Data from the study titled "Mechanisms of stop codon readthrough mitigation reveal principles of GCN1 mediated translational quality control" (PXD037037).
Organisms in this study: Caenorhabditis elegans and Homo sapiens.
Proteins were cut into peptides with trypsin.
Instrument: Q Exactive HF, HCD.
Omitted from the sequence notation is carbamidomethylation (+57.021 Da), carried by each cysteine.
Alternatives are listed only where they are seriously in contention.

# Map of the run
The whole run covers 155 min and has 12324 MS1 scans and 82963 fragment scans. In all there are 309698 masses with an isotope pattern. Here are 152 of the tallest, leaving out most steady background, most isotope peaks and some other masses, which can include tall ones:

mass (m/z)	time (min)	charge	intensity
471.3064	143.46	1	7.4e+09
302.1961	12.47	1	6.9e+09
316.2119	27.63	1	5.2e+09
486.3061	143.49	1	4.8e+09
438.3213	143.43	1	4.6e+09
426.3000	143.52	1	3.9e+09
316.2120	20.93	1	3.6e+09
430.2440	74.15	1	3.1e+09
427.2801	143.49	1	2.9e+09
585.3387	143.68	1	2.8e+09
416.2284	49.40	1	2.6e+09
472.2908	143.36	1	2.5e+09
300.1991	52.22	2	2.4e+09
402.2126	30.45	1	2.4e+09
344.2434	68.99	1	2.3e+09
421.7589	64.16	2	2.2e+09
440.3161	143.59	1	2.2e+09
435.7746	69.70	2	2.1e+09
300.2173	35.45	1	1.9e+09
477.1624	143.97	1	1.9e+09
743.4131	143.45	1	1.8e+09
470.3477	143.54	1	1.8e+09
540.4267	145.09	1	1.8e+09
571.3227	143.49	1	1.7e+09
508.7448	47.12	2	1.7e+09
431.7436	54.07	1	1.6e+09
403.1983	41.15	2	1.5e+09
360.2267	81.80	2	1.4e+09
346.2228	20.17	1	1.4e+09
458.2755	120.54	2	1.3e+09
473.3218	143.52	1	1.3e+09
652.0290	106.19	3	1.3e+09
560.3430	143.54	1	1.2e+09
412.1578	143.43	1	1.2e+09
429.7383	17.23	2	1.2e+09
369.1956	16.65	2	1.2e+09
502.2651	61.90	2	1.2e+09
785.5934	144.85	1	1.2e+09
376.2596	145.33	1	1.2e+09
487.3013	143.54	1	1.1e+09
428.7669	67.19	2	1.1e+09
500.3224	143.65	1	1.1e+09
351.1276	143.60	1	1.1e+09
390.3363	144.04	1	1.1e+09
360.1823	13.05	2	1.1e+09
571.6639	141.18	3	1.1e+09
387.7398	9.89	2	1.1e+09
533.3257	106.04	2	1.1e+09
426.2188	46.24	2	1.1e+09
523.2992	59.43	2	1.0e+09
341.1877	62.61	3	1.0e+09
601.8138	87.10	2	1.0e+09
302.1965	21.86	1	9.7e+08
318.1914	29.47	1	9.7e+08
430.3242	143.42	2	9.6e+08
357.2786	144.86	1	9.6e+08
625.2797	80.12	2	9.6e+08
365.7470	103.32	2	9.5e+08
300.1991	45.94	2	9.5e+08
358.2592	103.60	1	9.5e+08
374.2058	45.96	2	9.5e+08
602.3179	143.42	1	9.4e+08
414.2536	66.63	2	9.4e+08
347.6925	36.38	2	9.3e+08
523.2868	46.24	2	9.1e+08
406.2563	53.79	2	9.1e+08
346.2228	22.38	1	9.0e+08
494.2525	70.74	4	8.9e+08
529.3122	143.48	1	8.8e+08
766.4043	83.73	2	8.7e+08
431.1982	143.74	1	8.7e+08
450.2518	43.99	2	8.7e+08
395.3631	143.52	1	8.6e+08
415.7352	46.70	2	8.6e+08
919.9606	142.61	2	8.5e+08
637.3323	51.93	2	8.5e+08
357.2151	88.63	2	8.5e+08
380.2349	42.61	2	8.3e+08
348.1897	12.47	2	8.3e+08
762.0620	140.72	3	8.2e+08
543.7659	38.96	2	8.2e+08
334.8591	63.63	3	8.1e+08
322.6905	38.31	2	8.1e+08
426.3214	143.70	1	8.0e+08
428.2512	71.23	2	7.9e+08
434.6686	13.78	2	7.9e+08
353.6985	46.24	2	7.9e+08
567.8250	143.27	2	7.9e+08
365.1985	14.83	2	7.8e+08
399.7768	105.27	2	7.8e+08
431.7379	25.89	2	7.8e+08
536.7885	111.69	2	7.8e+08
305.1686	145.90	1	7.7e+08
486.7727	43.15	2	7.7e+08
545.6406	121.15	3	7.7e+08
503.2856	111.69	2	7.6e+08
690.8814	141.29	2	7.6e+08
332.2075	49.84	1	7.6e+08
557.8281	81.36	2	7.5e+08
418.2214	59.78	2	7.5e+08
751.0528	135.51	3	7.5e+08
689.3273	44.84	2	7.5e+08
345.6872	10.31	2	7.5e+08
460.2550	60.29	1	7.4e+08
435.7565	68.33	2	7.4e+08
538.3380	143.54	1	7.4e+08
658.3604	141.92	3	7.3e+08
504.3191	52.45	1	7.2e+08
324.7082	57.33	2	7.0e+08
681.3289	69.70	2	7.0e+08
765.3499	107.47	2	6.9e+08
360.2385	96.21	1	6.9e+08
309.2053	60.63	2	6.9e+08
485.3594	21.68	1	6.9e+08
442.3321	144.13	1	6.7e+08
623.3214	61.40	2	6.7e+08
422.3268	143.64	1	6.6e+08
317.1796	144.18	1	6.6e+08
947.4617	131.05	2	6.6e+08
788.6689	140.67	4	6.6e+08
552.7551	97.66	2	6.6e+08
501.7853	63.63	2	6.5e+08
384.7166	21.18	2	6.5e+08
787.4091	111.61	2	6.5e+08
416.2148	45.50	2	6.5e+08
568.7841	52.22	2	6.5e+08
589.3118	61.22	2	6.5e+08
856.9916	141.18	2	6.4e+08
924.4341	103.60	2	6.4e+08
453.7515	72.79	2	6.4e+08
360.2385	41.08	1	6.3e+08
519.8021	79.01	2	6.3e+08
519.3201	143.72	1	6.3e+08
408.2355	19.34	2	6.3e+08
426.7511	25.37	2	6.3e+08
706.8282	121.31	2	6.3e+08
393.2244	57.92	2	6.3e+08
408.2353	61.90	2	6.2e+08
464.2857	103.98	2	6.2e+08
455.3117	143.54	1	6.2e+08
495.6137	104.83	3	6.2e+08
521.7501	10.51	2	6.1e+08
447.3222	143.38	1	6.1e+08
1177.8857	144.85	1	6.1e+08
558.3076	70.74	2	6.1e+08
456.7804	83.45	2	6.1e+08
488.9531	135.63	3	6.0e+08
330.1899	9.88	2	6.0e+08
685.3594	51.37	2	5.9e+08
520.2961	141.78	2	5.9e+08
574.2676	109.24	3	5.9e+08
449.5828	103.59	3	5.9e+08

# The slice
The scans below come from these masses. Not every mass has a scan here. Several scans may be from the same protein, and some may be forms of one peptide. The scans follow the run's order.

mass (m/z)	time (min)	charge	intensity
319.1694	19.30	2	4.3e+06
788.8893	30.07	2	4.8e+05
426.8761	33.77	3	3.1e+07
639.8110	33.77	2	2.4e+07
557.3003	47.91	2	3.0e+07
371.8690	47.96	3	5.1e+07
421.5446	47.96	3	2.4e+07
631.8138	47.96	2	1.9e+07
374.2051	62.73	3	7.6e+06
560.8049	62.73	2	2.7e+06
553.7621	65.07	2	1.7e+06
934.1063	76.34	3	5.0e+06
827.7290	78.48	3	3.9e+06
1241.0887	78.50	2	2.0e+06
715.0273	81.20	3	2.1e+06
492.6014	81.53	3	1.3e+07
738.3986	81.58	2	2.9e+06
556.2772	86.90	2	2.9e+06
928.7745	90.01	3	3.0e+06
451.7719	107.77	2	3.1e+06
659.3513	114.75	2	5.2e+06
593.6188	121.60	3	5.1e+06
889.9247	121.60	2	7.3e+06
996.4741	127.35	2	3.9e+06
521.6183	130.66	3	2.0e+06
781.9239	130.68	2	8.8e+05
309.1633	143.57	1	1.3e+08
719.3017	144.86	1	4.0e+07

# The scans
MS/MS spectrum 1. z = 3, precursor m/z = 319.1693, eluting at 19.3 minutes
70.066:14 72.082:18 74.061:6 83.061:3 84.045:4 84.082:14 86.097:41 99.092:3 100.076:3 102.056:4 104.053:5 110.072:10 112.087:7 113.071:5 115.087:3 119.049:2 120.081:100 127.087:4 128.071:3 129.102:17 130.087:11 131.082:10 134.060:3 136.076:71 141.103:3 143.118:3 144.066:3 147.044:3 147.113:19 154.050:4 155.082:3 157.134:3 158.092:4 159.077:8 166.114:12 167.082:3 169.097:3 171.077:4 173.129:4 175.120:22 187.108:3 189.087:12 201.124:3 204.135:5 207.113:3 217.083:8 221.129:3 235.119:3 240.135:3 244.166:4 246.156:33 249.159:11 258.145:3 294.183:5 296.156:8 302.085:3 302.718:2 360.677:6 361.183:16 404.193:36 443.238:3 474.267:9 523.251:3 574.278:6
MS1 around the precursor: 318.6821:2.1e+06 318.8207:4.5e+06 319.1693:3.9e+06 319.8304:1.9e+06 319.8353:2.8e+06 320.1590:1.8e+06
Interpreted peaks: none made
Possible peptides: unidentified

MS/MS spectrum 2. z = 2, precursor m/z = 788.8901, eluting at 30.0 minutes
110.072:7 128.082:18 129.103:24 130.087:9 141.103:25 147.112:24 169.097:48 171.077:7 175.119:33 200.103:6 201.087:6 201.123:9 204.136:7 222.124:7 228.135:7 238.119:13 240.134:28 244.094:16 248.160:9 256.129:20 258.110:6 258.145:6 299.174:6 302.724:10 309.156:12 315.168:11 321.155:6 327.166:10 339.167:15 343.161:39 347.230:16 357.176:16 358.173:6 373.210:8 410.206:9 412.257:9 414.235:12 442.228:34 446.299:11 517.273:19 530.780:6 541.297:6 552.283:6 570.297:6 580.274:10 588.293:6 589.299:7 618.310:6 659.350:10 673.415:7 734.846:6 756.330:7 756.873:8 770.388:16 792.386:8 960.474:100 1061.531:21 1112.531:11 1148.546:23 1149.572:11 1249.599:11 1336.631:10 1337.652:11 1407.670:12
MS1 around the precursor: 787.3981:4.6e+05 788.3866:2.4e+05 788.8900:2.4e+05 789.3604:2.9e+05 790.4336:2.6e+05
Interpreted peaks: a2 (141.103), b2 (169.097), y1 (175.119), b3-H2O (222.124), int PAS-H2O (238.119), b3 (240.134), int PAS (256.129), a4 (299.174), b4-H2O (309.156), b4 (327.166), int PASS (343.161), int PAST (357.176), b5-H2O (410.206), y5 (517.273), y8 (792.386), y10 (960.474), y11 (1061.531), y12 (1148.546), y13 (1249.599), y14 (1336.631), y15 (1407.670)
Possible peptides: {"APASTSTPASSTPGTSR selected as M+1": "secure"}
From: Tyrosine-protein phosphatase vhp-1 (vhp-1, Q10038)

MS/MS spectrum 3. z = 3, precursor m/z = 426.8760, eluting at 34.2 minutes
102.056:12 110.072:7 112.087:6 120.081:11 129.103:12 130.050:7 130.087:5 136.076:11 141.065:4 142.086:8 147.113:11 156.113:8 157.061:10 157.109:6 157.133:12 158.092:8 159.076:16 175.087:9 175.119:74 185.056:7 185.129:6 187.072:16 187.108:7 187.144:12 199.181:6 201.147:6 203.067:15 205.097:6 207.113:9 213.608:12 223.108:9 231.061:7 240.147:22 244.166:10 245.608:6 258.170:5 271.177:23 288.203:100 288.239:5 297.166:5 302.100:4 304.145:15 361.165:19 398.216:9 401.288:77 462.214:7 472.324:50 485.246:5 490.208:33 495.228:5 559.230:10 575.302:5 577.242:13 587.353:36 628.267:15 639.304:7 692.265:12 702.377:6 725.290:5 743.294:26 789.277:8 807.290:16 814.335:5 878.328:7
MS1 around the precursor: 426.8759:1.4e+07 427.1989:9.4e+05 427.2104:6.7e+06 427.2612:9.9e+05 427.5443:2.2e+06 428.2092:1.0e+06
Interpreted peaks: immonium E (102.056), immonium R-NH3 (112.087), y1-H2O (157.109), int AI-CO (157.133), y1-NH3 (158.092), int GE-CO (159.076), y1 (175.119), int SD-H2O (185.056), int AI (185.129), int GE (187.072), y3^2 (201.147), int SD (203.067), int DD (231.061), b2-CH4SO (240.147), b4^2 (245.608), y2-NH3 (271.177), y2 (288.203), b3-CH4SO (297.166), int DDA (302.100), b2 (304.145), b3 (361.165), y3 (401.288), a4 (462.214), y4 (472.324), b4 (490.208), b5-H2O (559.230), b5 (577.242), y5 (587.353), b6-CH4SO (628.267), b6 (692.265), y6 (702.377), b7-CH4SO (743.294), b7-H2O (789.277), b7 (807.290), b8-CH4SO (814.335), b8 (878.328)
Possible peptides: {"RM[+15.9949]GESDDAILR": "secure"}
From: Small ribosomal subunit protein eS21 (rps-21, P49197)

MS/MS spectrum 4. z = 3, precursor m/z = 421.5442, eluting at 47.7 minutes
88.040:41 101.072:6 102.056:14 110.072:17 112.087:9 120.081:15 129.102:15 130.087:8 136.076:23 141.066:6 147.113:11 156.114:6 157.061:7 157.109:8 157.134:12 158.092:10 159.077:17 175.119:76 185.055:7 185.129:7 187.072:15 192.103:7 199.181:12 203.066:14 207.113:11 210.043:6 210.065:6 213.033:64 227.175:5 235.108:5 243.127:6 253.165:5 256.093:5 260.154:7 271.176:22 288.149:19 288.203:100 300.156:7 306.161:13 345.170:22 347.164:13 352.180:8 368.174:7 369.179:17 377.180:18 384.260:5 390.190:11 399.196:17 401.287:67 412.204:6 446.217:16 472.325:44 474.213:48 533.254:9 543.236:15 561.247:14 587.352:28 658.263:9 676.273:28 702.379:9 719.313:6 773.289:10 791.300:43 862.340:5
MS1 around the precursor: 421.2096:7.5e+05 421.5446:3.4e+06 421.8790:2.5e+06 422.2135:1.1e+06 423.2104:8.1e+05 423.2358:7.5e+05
Against scan 3, this peptide measures about 16.00 Da lighter. Recurring here: that scan's y1, y2, y3, y4, y5 and y6. Moved by the same mass: that scan's b2 to 288.149, b3 to 345.170, b4 to 474.213, b5 to 561.247, b6 to 676.273.
Interpreted peaks: immonium D (88.040), immonium E (102.056), immonium R-NH3 (112.087), y1-H2O (157.109), int AI-CO (157.134), y1-NH3 (158.092), int GE-CO (159.077), y1 (175.119), int SD-H2O (185.055), int AI (185.129), int GE (187.072), int IL-CO (199.181), int SD (203.066), int IL (227.175), a2 (260.154), y2-NH3 (271.176), b2 (288.149), y2 (288.203), int DAI (300.156), b3 (345.170), y3-NH3 (384.260), y3 (401.287), a4 (446.217), y4 (472.325), b4 (474.213), a5 (533.254), b5-H2O (543.236), b5 (561.247), y5 (587.352), b6-H2O (658.263), b6 (676.273), y6 (702.379), b7-H2O (773.289), b7 (791.300), b8 (862.340)
Possible peptides: {"RMGESDDAILR": "secure"}
From: Small ribosomal subunit protein eS21 (rps-21, P49197)

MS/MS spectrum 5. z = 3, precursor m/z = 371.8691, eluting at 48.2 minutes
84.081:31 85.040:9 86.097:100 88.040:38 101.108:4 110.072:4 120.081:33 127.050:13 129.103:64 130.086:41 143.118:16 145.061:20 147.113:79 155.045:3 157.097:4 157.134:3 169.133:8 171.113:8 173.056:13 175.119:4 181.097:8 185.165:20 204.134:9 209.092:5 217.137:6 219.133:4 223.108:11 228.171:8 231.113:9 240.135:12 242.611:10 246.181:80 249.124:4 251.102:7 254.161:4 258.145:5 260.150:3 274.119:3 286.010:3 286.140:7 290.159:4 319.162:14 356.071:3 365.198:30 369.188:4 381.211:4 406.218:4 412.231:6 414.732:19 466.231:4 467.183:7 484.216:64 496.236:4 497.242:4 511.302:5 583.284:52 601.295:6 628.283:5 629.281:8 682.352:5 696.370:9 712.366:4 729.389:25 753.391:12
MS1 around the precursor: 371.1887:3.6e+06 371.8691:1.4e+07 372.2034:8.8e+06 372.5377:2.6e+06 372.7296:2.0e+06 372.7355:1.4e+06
Interpreted peaks: immonium K-NH3 (84.081), immonium L/I (86.097), a1 (88.040), immonium K (101.108), y1-H2O (129.103), y1-NH3 (130.086), int GL-CO (143.118), a2 (145.061), y1 (147.113), b2-H2O (155.045), int GL (171.113), b2 (173.056), y2-H2O (228.171), y2 (246.181), int PR (254.161), a3 (258.145), b3 (286.140), y6^2 (365.198), int PRD (369.188), y7-NH3^2 (406.218), y7^2 (414.732), int PRDD (484.216), int PRDDV (583.284), y6-NH3 (712.366), y6 (729.389), b7 (753.391)
Possible peptides: {"DGLVPRDDVK": "secure"}
From: Small ribosomal subunit protein eS21 (rps-21, P49197)

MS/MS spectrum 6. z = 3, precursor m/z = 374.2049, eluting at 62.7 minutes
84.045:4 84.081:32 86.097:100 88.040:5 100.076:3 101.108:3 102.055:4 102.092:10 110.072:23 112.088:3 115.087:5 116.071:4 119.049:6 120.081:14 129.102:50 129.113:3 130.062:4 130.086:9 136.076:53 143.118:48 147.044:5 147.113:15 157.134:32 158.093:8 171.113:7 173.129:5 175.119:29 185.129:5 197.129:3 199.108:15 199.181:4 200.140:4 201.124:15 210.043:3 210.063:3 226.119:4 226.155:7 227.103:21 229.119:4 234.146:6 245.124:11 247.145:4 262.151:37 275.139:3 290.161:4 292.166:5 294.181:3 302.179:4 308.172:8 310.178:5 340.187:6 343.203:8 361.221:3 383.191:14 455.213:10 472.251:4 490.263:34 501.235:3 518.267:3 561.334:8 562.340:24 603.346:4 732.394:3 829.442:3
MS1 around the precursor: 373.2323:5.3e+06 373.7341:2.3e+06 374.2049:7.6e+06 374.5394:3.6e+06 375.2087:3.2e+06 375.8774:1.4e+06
Interpreted peaks: immonium E-H2O (84.045), immonium K-NH3 (84.081), immonium L/I (86.097), immonium D (88.040), immonium K (101.108), immonium E (102.055), immonium R-NH3 (112.088), immonium R (129.113), immonium Y (136.076), y1-NH3 (158.093), y1 (175.119), y2-NH3 (245.124), y2 (262.151), b2-NH3 (275.139), b2 (292.166), y5^2 (302.179), int PEL (340.187), a3 (361.221), int PELD (455.213), y4-H2O (472.251), y4 (490.263), b4-NH3 (501.235), y5 (603.346), y6 (732.394), y7 (829.442)
Possible peptides: {"YKPELDLSR": "secure"}
From: Nucleolar GTP-binding protein 2 (ngp-1, Q9XXN4)

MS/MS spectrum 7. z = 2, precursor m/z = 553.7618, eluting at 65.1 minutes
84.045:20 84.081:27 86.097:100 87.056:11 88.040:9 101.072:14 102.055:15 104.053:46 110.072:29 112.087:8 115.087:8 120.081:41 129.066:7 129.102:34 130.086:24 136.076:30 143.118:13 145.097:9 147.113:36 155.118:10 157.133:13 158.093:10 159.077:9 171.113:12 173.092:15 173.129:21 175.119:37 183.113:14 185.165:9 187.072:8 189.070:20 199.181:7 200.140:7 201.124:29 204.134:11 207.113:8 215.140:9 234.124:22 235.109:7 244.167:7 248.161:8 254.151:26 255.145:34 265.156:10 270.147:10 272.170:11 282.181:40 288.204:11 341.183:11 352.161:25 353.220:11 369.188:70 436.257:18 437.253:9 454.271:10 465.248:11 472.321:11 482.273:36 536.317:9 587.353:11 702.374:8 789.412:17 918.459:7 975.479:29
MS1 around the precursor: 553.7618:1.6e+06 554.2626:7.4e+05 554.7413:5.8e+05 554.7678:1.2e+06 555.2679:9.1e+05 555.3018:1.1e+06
Compared with scan 4, the neutral mass is about 156.10 Da lighter. The peaks in common include scan 4's y1, y2, y4, y5 and y6. Shifted by that mass: that scan's b3 to 189.070 (b2 here).
Interpreted peaks: immonium E-H2O (84.045), immonium L/I (86.097), immonium D (88.040), immonium E (102.055), immonium M (104.053), immonium R-NH3 (112.087), y1-NH3 (158.093), y1 (175.119), b2 (189.070), y2 (288.204), y4 (472.321), y5 (587.353), y6 (702.374), y7 (789.412), y8 (918.459), y9 (975.479)
Possible peptides: {"MGESDDAILR": "secure"}
From: Small ribosomal subunit protein eS21 (rps-21, P49197)

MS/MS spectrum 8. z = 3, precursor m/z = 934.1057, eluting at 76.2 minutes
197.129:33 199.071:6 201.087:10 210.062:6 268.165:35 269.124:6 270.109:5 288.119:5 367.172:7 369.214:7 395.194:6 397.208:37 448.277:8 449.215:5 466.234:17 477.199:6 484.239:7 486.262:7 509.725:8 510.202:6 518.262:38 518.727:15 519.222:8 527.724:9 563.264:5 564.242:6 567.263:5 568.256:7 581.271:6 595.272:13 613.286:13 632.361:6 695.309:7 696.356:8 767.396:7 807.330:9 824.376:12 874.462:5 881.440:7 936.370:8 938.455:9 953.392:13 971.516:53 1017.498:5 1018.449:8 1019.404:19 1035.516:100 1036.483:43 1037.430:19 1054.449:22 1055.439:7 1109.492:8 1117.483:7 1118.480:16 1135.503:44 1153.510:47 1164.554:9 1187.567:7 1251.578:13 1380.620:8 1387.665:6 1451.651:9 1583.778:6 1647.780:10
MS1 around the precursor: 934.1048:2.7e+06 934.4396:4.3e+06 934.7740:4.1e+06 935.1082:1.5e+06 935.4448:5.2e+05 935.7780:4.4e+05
Interpreted peaks: int VP (197.129), int AE (201.087), int PVA (268.165), int PGN (269.124), int AES-H2O (270.109), int AES (288.119), b3 (367.172), int PVAE (397.208), y4 (448.277), b4-NH3 (449.215), b4 (466.234), b8^2 (477.199), int PVAES (484.239), y10-CH4SO^2 (486.262), y10^2 (518.262), b9-H2O^2 (518.727), b9-NH3^2 (519.222), b9^2 (527.724), b5-H2O (563.264), b5-NH3 (564.242), b10-H2O^2 (568.256), b5 (581.271), y6-CH4SO (632.361), b6 (695.309), y6 (696.356), y7 (767.396), b7-NH3 (807.330), y9-CH4SO (874.462), y8 (881.440), b8-NH3 (936.370), y9 (938.455), b8 (953.392), y10-CH4SO (971.516), y10-H2O (1017.498), y10 (1035.516), b9-NH3 (1037.430), b9 (1054.449), b10-H2O (1135.503), b10 (1153.510), y11 (1164.554), y12 (1251.578), y13 (1380.620), y14-CH4SO (1387.665), y14 (1451.651), y16-CH4SO (1583.778), y16 (1647.780)
Possible peptides: {"QTHVDNEETVPVAESEPGNATM[+15.9949]STLK": "secure"}
From: TLC domain-containing protein (CELE_K12H6.6, Q9N5G9)

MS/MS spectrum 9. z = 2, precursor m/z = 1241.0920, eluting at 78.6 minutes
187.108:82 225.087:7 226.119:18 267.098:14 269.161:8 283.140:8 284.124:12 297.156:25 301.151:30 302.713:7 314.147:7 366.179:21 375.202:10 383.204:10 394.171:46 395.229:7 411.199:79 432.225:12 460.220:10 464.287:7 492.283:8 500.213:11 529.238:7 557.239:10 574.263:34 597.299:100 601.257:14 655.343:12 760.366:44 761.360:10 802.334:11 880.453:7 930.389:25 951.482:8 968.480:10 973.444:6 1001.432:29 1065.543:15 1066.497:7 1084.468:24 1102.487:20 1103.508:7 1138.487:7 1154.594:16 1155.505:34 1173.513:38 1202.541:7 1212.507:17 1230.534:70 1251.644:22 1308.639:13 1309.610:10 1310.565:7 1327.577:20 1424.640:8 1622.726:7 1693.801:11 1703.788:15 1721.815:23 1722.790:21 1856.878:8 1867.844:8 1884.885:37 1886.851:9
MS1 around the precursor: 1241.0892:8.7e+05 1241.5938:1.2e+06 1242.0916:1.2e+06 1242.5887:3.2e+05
Interpreted peaks: y2 (187.108), int AGP (226.119), y3-H2O (283.140), y3-NH3 (284.124), int PAGA (297.156), y3 (301.151), int NQA (314.147), int PPTV (395.229), int PAGAN (411.199), int PPPTV (492.283), b5 (500.213), y7 (597.299), b6 (601.257), int PPPTVY (655.343), y8 (760.366), b16^2 (761.360), b8 (802.334), b9 (930.389), b10 (1001.432), b11-H2O (1084.468), b11 (1102.487), y12 (1154.594), b12-H2O (1155.505), b12 (1173.513), a13 (1202.541), b13-H2O (1212.507), b13 (1230.534), y13 (1251.644), y14 (1308.639), b14-NH3 (1310.565), b14 (1327.577), b15 (1424.640), b17 (1622.726), b18-H2O (1703.788), b18 (1721.815), a19 (1856.878), b19-NH3 (1867.844), b19 (1884.885)
Possible peptides: {"TSSSHTSNQATAGPPPTVYPAGANPA": "secure"}
From: MARVEL domain-containing protein (C18E9.9, Q18089)

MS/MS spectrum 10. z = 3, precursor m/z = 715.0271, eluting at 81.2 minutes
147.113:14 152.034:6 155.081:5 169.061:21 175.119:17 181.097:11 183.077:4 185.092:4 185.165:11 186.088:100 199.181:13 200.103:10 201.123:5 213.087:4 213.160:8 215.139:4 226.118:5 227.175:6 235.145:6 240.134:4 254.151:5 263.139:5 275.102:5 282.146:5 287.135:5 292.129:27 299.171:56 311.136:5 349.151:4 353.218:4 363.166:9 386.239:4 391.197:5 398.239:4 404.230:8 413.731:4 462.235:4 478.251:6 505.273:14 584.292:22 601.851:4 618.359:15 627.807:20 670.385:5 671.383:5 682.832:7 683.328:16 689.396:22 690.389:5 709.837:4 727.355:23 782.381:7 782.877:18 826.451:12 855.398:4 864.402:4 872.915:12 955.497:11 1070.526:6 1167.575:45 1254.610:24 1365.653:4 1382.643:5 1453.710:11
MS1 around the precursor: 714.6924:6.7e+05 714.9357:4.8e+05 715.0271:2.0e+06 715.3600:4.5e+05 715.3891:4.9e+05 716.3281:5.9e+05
Interpreted peaks: b2-NH3 (169.061), y1 (175.119), int SP (185.092), int LV-CO (185.165), b2 (186.088), int QA (200.103), int PD (213.087), int LV (213.160), int LT (215.139), int VY-CO (235.145), int VY (263.139), b3-NH3 (282.146), int AQS (287.135), int YQ (292.129), b3 (299.171), int YQA (363.166), int VYQ (391.197), b4 (398.239), y4 (404.230), y8^2 (413.731), int VYQA (462.235), y9^2 (478.251), y5 (505.273), y11^2 (584.292), y6 (618.359), y12^2 (627.807), y7-H2O (671.383), y13-H2O^2 (682.832), y13-NH3^2 (683.328), y7 (689.396), y14^2 (727.355), y15-H2O^2 (782.381), y15-NH3^2 (782.877), y8 (826.451), y16-NH3^2 (864.402), y16^2 (872.915), y9 (955.497), y10 (1070.526), y11 (1167.575), y12 (1254.610), y13-NH3 (1365.653), y14 (1453.710)
Possible peptides: {"GQLVYQAQSPDEHALTSAAR selected as M+1": "secure"}
From: Phospholipid-transporting ATPase (tat-2, U4PBV8)

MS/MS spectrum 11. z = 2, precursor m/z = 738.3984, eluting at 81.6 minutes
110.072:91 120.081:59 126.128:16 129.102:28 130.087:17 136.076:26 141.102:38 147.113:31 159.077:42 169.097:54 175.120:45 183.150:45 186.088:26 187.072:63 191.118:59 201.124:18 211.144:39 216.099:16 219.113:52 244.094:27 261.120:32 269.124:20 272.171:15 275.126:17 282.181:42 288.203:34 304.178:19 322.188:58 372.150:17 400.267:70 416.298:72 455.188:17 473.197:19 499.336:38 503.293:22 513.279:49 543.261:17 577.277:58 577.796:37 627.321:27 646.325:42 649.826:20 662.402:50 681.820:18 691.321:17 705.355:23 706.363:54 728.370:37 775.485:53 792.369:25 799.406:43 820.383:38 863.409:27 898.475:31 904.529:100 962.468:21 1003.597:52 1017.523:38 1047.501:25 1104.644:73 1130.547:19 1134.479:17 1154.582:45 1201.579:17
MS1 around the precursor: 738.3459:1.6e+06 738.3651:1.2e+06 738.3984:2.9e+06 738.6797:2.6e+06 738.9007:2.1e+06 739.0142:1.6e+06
Interpreted peaks: y1-H2O (129.102), y1-NH3 (130.087), immonium Y (136.076), y1 (147.113), a2 (159.077), b2 (187.072), a3 (216.099), b3 (244.094), b4 (372.150), y3 (400.267), b5-H2O (455.188), b5 (473.197), y4 (499.336), y5 (662.402), y6 (775.485), y7 (904.529), y8 (1003.597), y9 (1104.644)
Possible peptides: {"DAGQTVELYVPRK": "secure"}
From: Small ribosomal subunit protein eS21 (rps-21, P49197)

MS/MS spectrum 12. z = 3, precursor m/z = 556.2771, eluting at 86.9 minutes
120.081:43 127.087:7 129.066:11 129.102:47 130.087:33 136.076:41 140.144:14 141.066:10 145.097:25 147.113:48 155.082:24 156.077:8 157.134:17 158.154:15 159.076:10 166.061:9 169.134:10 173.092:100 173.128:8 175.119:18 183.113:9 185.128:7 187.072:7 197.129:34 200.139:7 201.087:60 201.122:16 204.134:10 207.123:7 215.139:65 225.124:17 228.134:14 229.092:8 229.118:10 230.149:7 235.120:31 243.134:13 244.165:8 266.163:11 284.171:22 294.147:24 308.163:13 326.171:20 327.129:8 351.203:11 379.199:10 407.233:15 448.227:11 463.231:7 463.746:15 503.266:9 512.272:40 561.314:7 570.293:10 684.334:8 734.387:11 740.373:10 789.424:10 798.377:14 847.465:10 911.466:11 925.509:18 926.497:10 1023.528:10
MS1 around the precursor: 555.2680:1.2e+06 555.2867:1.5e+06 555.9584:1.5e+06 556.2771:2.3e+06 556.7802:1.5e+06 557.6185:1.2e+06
Interpreted peaks: none made
Possible peptides: no peptide assigned

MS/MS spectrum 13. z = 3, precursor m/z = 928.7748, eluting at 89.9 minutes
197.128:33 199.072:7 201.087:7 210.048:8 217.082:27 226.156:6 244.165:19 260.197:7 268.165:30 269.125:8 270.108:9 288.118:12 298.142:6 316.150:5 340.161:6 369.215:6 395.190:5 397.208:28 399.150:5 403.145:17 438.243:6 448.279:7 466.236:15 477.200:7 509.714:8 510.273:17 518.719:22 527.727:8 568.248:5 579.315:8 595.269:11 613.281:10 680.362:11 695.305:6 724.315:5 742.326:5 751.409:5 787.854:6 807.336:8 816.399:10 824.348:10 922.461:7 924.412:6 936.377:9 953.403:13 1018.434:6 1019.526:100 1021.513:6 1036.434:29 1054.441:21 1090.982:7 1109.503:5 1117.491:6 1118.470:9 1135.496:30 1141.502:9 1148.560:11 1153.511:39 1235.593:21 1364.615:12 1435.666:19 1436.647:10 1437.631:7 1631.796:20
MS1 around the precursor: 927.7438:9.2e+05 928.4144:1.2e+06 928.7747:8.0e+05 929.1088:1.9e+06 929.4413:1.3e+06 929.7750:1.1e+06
Against scan 8, the neutral mass is about 15.99 Da lighter. Recurring here: scan 8's b4, b6, b8, b8^2, b9, b9^2, b10 and y4. Shifted by that mass, divided by the ion's charge: that scan's y6 to 680.362, y7 to 751.409, y9 to 922.461, y10 to 1019.526, y10^2 to 510.273.
Interpreted peaks: int VP (197.128), int ES-H2O (199.072), int AE (201.087), int ES (217.082), y2 (260.197), int PVA (268.165), int PGN (269.125), int AES-H2O (270.108), int AES (288.118), int PGNA (340.161), int PVAE (397.208), a4 (438.243), y4 (448.279), b4 (466.236), b8^2 (477.200), y10^2 (510.273), b9-H2O^2 (518.719), b9^2 (527.727), b10-H2O^2 (568.248), y5 (579.315), int PVAESE (613.281), y6 (680.362), b6 (695.305), y7 (751.409), b7-NH3 (807.336), y16^2 (816.399), b7 (824.348), y9 (922.461), b8-NH3 (936.377), b8 (953.403), y10 (1019.526), b9-H2O (1036.434), b9 (1054.441), b10-H2O (1135.496), y11 (1148.560), b10 (1153.511), y12 (1235.593), y13 (1364.615), y14 (1435.666), y16 (1631.796)
Possible peptides: {"QTHVDNEETVPVAESEPGNATMSTLK": "secure"}
From: TLC domain-containing protein (CELE_K12H6.6, Q9N5G9)

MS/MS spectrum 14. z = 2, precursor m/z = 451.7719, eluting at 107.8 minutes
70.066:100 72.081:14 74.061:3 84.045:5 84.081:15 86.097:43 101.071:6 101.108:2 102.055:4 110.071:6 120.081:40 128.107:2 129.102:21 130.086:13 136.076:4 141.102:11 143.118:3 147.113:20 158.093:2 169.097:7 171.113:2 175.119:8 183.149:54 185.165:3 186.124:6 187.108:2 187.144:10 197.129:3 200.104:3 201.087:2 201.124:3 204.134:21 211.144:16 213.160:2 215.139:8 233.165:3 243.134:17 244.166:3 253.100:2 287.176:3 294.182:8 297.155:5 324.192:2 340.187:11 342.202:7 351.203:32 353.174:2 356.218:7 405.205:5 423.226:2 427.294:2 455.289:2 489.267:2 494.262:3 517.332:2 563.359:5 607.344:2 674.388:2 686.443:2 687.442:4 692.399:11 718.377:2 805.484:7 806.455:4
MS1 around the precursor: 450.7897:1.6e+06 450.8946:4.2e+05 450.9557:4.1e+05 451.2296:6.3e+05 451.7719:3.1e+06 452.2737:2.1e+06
Interpreted peaks: immonium P (70.066), immonium V (72.081), immonium E-H2O (84.045), immonium K-NH3 (84.081), immonium L/I (86.097), immonium K (101.108), immonium E (102.055), immonium F (120.081), y1-H2O (129.102), y1-NH3 (130.086), y1 (147.113), a2 (183.149), int IV-CO (185.165), y2-H2O (186.124), y2-NH3 (187.108), y2 (204.134), b2 (211.144), int IV (213.160), int LE-CO (215.139), int LE (243.134), int EIV-H2O (324.192), b3 (340.187), int EIV (342.202), y3 (351.203), int LEI (356.218), int LEIV (455.289), y5 (563.359), y6-H2O (674.388), y6 (692.399), y7 (805.484)
Possible peptides: {"PLEIVFGK": "secure"}
From: AIP/AIPL N-terminal FKBP-type PPIase domain-containing protein (aipr-1, Q18888)

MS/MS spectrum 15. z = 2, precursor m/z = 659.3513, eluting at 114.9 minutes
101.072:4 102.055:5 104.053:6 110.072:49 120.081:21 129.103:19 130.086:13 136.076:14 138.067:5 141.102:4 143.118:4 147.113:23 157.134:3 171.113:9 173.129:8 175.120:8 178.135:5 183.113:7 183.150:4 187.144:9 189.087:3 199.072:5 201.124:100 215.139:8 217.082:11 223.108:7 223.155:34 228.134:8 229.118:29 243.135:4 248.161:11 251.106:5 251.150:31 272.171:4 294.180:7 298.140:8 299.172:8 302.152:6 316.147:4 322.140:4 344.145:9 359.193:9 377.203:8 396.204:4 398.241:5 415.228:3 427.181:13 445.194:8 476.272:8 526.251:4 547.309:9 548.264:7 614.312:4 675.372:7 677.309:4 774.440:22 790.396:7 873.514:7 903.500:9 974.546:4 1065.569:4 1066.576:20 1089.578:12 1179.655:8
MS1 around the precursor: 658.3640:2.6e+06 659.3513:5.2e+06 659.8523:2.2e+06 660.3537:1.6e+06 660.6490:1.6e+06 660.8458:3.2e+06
Interpreted peaks: immonium Q (101.072), immonium E (102.055), y1-H2O (129.103), y1-NH3 (130.086), int AV-CO (143.118), y1 (147.113), int AV (171.113), int DT-CO (189.087), int DT-H2O (199.072), a2 (201.124), int DT (217.082), int VQ (228.134), b2 (229.118), y2 (248.161), int VQA (299.172), a3 (316.147), b3 (344.145), y3-H2O (359.193), y3 (377.203), int VVQA (398.241), b4-H2O (427.181), b4 (445.194), y4 (476.272), b5-H2O (526.251), y5 (547.309), y6 (675.372), y7 (774.440), y9 (974.546), y10 (1089.578)
Possible peptides: {"DIDTVVQAVETK": "secure"}
From: IBR domain-containing protein (CELE_F14F9.4, Q9GUC8)

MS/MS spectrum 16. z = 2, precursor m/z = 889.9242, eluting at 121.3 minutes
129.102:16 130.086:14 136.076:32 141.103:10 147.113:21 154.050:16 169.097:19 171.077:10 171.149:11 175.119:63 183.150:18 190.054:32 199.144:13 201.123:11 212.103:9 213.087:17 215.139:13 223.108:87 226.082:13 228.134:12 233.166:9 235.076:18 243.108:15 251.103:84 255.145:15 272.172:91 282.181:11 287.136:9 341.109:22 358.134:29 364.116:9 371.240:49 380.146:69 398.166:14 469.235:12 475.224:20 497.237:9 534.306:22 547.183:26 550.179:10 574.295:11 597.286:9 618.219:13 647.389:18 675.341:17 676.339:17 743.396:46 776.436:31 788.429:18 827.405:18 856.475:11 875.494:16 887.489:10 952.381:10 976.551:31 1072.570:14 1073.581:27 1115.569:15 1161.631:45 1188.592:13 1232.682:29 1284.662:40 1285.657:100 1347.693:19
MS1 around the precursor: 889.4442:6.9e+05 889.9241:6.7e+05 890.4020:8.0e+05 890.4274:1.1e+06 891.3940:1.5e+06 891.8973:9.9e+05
Interpreted peaks: immonium Y (136.076), y1 (175.119), b1 (190.054), y2-NH3 (255.145), y2 (272.172), int GQT (287.136), int QND (358.134), y3 (371.240), y4 (534.306), b4 (547.183), b5 (618.219), y5 (647.389), y6 (776.436), y7 (875.494), y8 (976.551), y10 (1161.631), y11 (1232.682), y12 (1347.693)
Possible peptides: {"[+42.0106]-M[+15.9949]QNDAGQTVELYVPR": "secure"}
From: Small ribosomal subunit protein eS21 (rps-21, P49197)

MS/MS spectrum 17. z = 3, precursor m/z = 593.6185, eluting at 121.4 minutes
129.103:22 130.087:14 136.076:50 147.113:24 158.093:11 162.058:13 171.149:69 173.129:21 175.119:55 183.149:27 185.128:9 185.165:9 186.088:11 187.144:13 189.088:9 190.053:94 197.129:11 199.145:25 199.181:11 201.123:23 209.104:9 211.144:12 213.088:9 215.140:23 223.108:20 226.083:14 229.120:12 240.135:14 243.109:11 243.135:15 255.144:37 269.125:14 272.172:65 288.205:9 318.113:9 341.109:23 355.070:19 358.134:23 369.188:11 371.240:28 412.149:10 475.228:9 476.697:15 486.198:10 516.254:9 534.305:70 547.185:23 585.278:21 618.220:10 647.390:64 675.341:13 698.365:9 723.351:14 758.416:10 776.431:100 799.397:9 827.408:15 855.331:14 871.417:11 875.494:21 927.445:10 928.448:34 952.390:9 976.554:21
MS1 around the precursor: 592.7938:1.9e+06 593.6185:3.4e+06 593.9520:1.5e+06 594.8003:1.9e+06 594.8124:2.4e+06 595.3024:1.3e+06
Same neutral mass as scan 16, in a different charge state and at about the same time. The peaks in common include that scan's y1, y2, y3, y4, y5, y6, y7 and y8.
Interpreted peaks: immonium Y (136.076), y1-NH3 (158.093), a1 (162.058), int TV-CO (173.129), y1 (175.119), int GQ (186.088), b1 (190.053), int VP (197.129), int TV (201.123), int EL-CO (215.140), int VE (229.120), int QN (243.109), int EL (243.135), y2-NH3 (255.144), y2 (272.172), b2 (318.113), int QND (358.134), y3 (371.240), y4 (534.305), b4 (547.185), b5 (618.220), y5 (647.390), y6-H2O (758.416), y6 (776.431), y7 (875.494), y8 (976.554)
Possible peptides: {"[+42.0106]-M[+15.9949]QNDAGQTVELYVPR": "secure"}
From: Small ribosomal subunit protein eS21 (rps-21, P49197)

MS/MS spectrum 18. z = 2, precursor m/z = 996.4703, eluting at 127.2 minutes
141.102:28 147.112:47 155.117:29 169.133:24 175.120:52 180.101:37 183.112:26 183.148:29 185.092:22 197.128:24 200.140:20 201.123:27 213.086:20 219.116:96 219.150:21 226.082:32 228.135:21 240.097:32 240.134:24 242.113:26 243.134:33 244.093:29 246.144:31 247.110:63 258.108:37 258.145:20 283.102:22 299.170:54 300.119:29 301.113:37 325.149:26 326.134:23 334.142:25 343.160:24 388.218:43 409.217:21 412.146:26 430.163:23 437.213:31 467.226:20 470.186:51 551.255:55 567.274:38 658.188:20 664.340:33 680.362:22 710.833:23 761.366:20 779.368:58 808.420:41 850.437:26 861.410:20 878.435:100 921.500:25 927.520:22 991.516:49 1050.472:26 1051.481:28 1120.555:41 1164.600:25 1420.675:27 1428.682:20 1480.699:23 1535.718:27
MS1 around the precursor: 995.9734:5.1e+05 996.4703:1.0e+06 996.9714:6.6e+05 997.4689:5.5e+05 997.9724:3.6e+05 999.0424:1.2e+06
Interpreted peaks: y1 (147.112), b2-CH4SO (183.112), a2 (219.116), b2 (247.110), y2-H2O (258.145), int GALG (299.170), b3 (334.142), y5 (567.274), y12^2 (664.340), y6 (680.362), y8 (808.420), y9 (921.500), y11 (1164.600), y13 (1428.682)
Possible peptides: {"M[+15.9949]VSETTYQDLGALGSFEK": "secure"}
From: IBR domain-containing protein (CELE_F14F9.4, Q9GUC8)

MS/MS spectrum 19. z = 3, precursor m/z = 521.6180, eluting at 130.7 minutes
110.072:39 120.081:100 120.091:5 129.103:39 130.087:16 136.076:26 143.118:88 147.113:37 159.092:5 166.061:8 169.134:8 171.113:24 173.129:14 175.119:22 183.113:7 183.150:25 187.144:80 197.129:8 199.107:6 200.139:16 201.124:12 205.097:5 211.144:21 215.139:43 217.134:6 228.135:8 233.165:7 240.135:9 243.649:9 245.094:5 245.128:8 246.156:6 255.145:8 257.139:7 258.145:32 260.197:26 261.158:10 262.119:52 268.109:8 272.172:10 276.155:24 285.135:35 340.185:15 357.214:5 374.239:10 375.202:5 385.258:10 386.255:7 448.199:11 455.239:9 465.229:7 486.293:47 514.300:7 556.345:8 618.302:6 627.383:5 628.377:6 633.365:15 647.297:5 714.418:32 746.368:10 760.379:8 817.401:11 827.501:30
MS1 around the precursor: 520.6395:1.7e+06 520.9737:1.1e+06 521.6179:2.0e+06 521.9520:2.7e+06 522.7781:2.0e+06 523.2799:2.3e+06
Interpreted peaks: immonium H (110.072), immonium F (120.081), y1-H2O (129.103), y1-NH3 (130.087), immonium Y (136.076), a2 (143.118), y1 (147.113), b2 (171.113), int PI-CO (183.150), int PI (211.144), int FP-CO (217.134), int LF-CO (233.165), y4^2 (243.649), int FP (245.128), int FH-CO (257.139), y2-H2O (258.145), int LF (261.158), y2 (276.155), int FH (285.135), int PIE (340.185), int FHY (448.199), b4 (455.239), y4 (486.293), b5 (618.302), y5 (633.365), b6 (746.368), b7 (817.401)
Possible peptides: {"AVFHYQALFPIEK": "secure"}
From: AIP/AIPL N-terminal FKBP-type PPIase domain-containing protein (aipr-1, Q18888)

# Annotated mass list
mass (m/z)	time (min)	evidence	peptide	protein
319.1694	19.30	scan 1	unassigned	-
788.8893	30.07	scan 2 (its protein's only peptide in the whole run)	APASTSTPASSTPGTSR selected as M+1	vhp-1 (rests on one peptide)
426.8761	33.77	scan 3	RM[+15.9949]GESDDAILR	rps-21
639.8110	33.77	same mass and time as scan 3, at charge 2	RM[+15.9949]GESDDAILR	rps-21
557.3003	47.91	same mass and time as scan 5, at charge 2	DGLVPRDDVK	rps-21
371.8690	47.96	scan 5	DGLVPRDDVK	rps-21
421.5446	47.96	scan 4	RMGESDDAILR	rps-21
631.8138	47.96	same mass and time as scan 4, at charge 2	RMGESDDAILR	rps-21
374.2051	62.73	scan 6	YKPELDLSR	ngp-1
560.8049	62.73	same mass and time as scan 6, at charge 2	YKPELDLSR	ngp-1
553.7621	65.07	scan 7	MGESDDAILR	rps-21
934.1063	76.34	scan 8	QTHVDNEETVPVAESEPGNATM[+15.9949]STLK	TLC domain-containing protein (Q9N5G9)
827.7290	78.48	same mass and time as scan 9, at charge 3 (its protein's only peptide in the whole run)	TSSSHTSNQATAGPPPTVYPAGANPA	C18E9.9 (rests on one peptide)
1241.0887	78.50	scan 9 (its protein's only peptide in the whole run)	TSSSHTSNQATAGPPPTVYPAGANPA	C18E9.9 (rests on one peptide)
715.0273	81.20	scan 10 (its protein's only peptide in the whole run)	GQLVYQAQSPDEHALTSAAR selected as M+1	tat-2 (rests on one peptide)
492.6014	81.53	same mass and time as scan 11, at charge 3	DAGQTVELYVPRK	rps-21
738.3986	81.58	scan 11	DAGQTVELYVPRK	rps-21
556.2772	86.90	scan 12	unassigned	-
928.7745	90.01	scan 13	QTHVDNEETVPVAESEPGNATMSTLK	TLC domain-containing protein (Q9N5G9)
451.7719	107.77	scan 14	PLEIVFGK	aipr-1
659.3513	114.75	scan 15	DIDTVVQAVETK	IBR domain-containing protein (Q9GUC8)
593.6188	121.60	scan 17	[+42.0106]-M[+15.9949]QNDAGQTVELYVPR	rps-21
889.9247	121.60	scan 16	[+42.0106]-M[+15.9949]QNDAGQTVELYVPR	rps-21
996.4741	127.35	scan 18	M[+15.9949]VSETTYQDLGALGSFEK	IBR domain-containing protein (Q9GUC8)
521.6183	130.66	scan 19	AVFHYQALFPIEK	aipr-1
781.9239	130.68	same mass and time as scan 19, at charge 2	AVFHYQALFPIEK	aipr-1
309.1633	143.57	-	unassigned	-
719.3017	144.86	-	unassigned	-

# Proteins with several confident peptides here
- Scans 3, 4, 5, 7, 11, 16 and 17: 5 peptides of Small ribosomal subunit protein eS21 (rps-21, P49197). These scans cover residues 1-16, 62-72 and 77-86 of its 88 residues.
- Scans 14 and 19: 2 peptides of AIP/AIPL N-terminal FKBP-type PPIase domain-containing protein (aipr-1, Q18888). These scans cover residues 28-40 and 71-78 of its 342 residues.
- Scans 15 and 18: 2 peptides of IBR domain-containing protein (CELE_F14F9.4, Q9GUC8). These scans cover residues 618-635 and 900-911 of its 918 residues.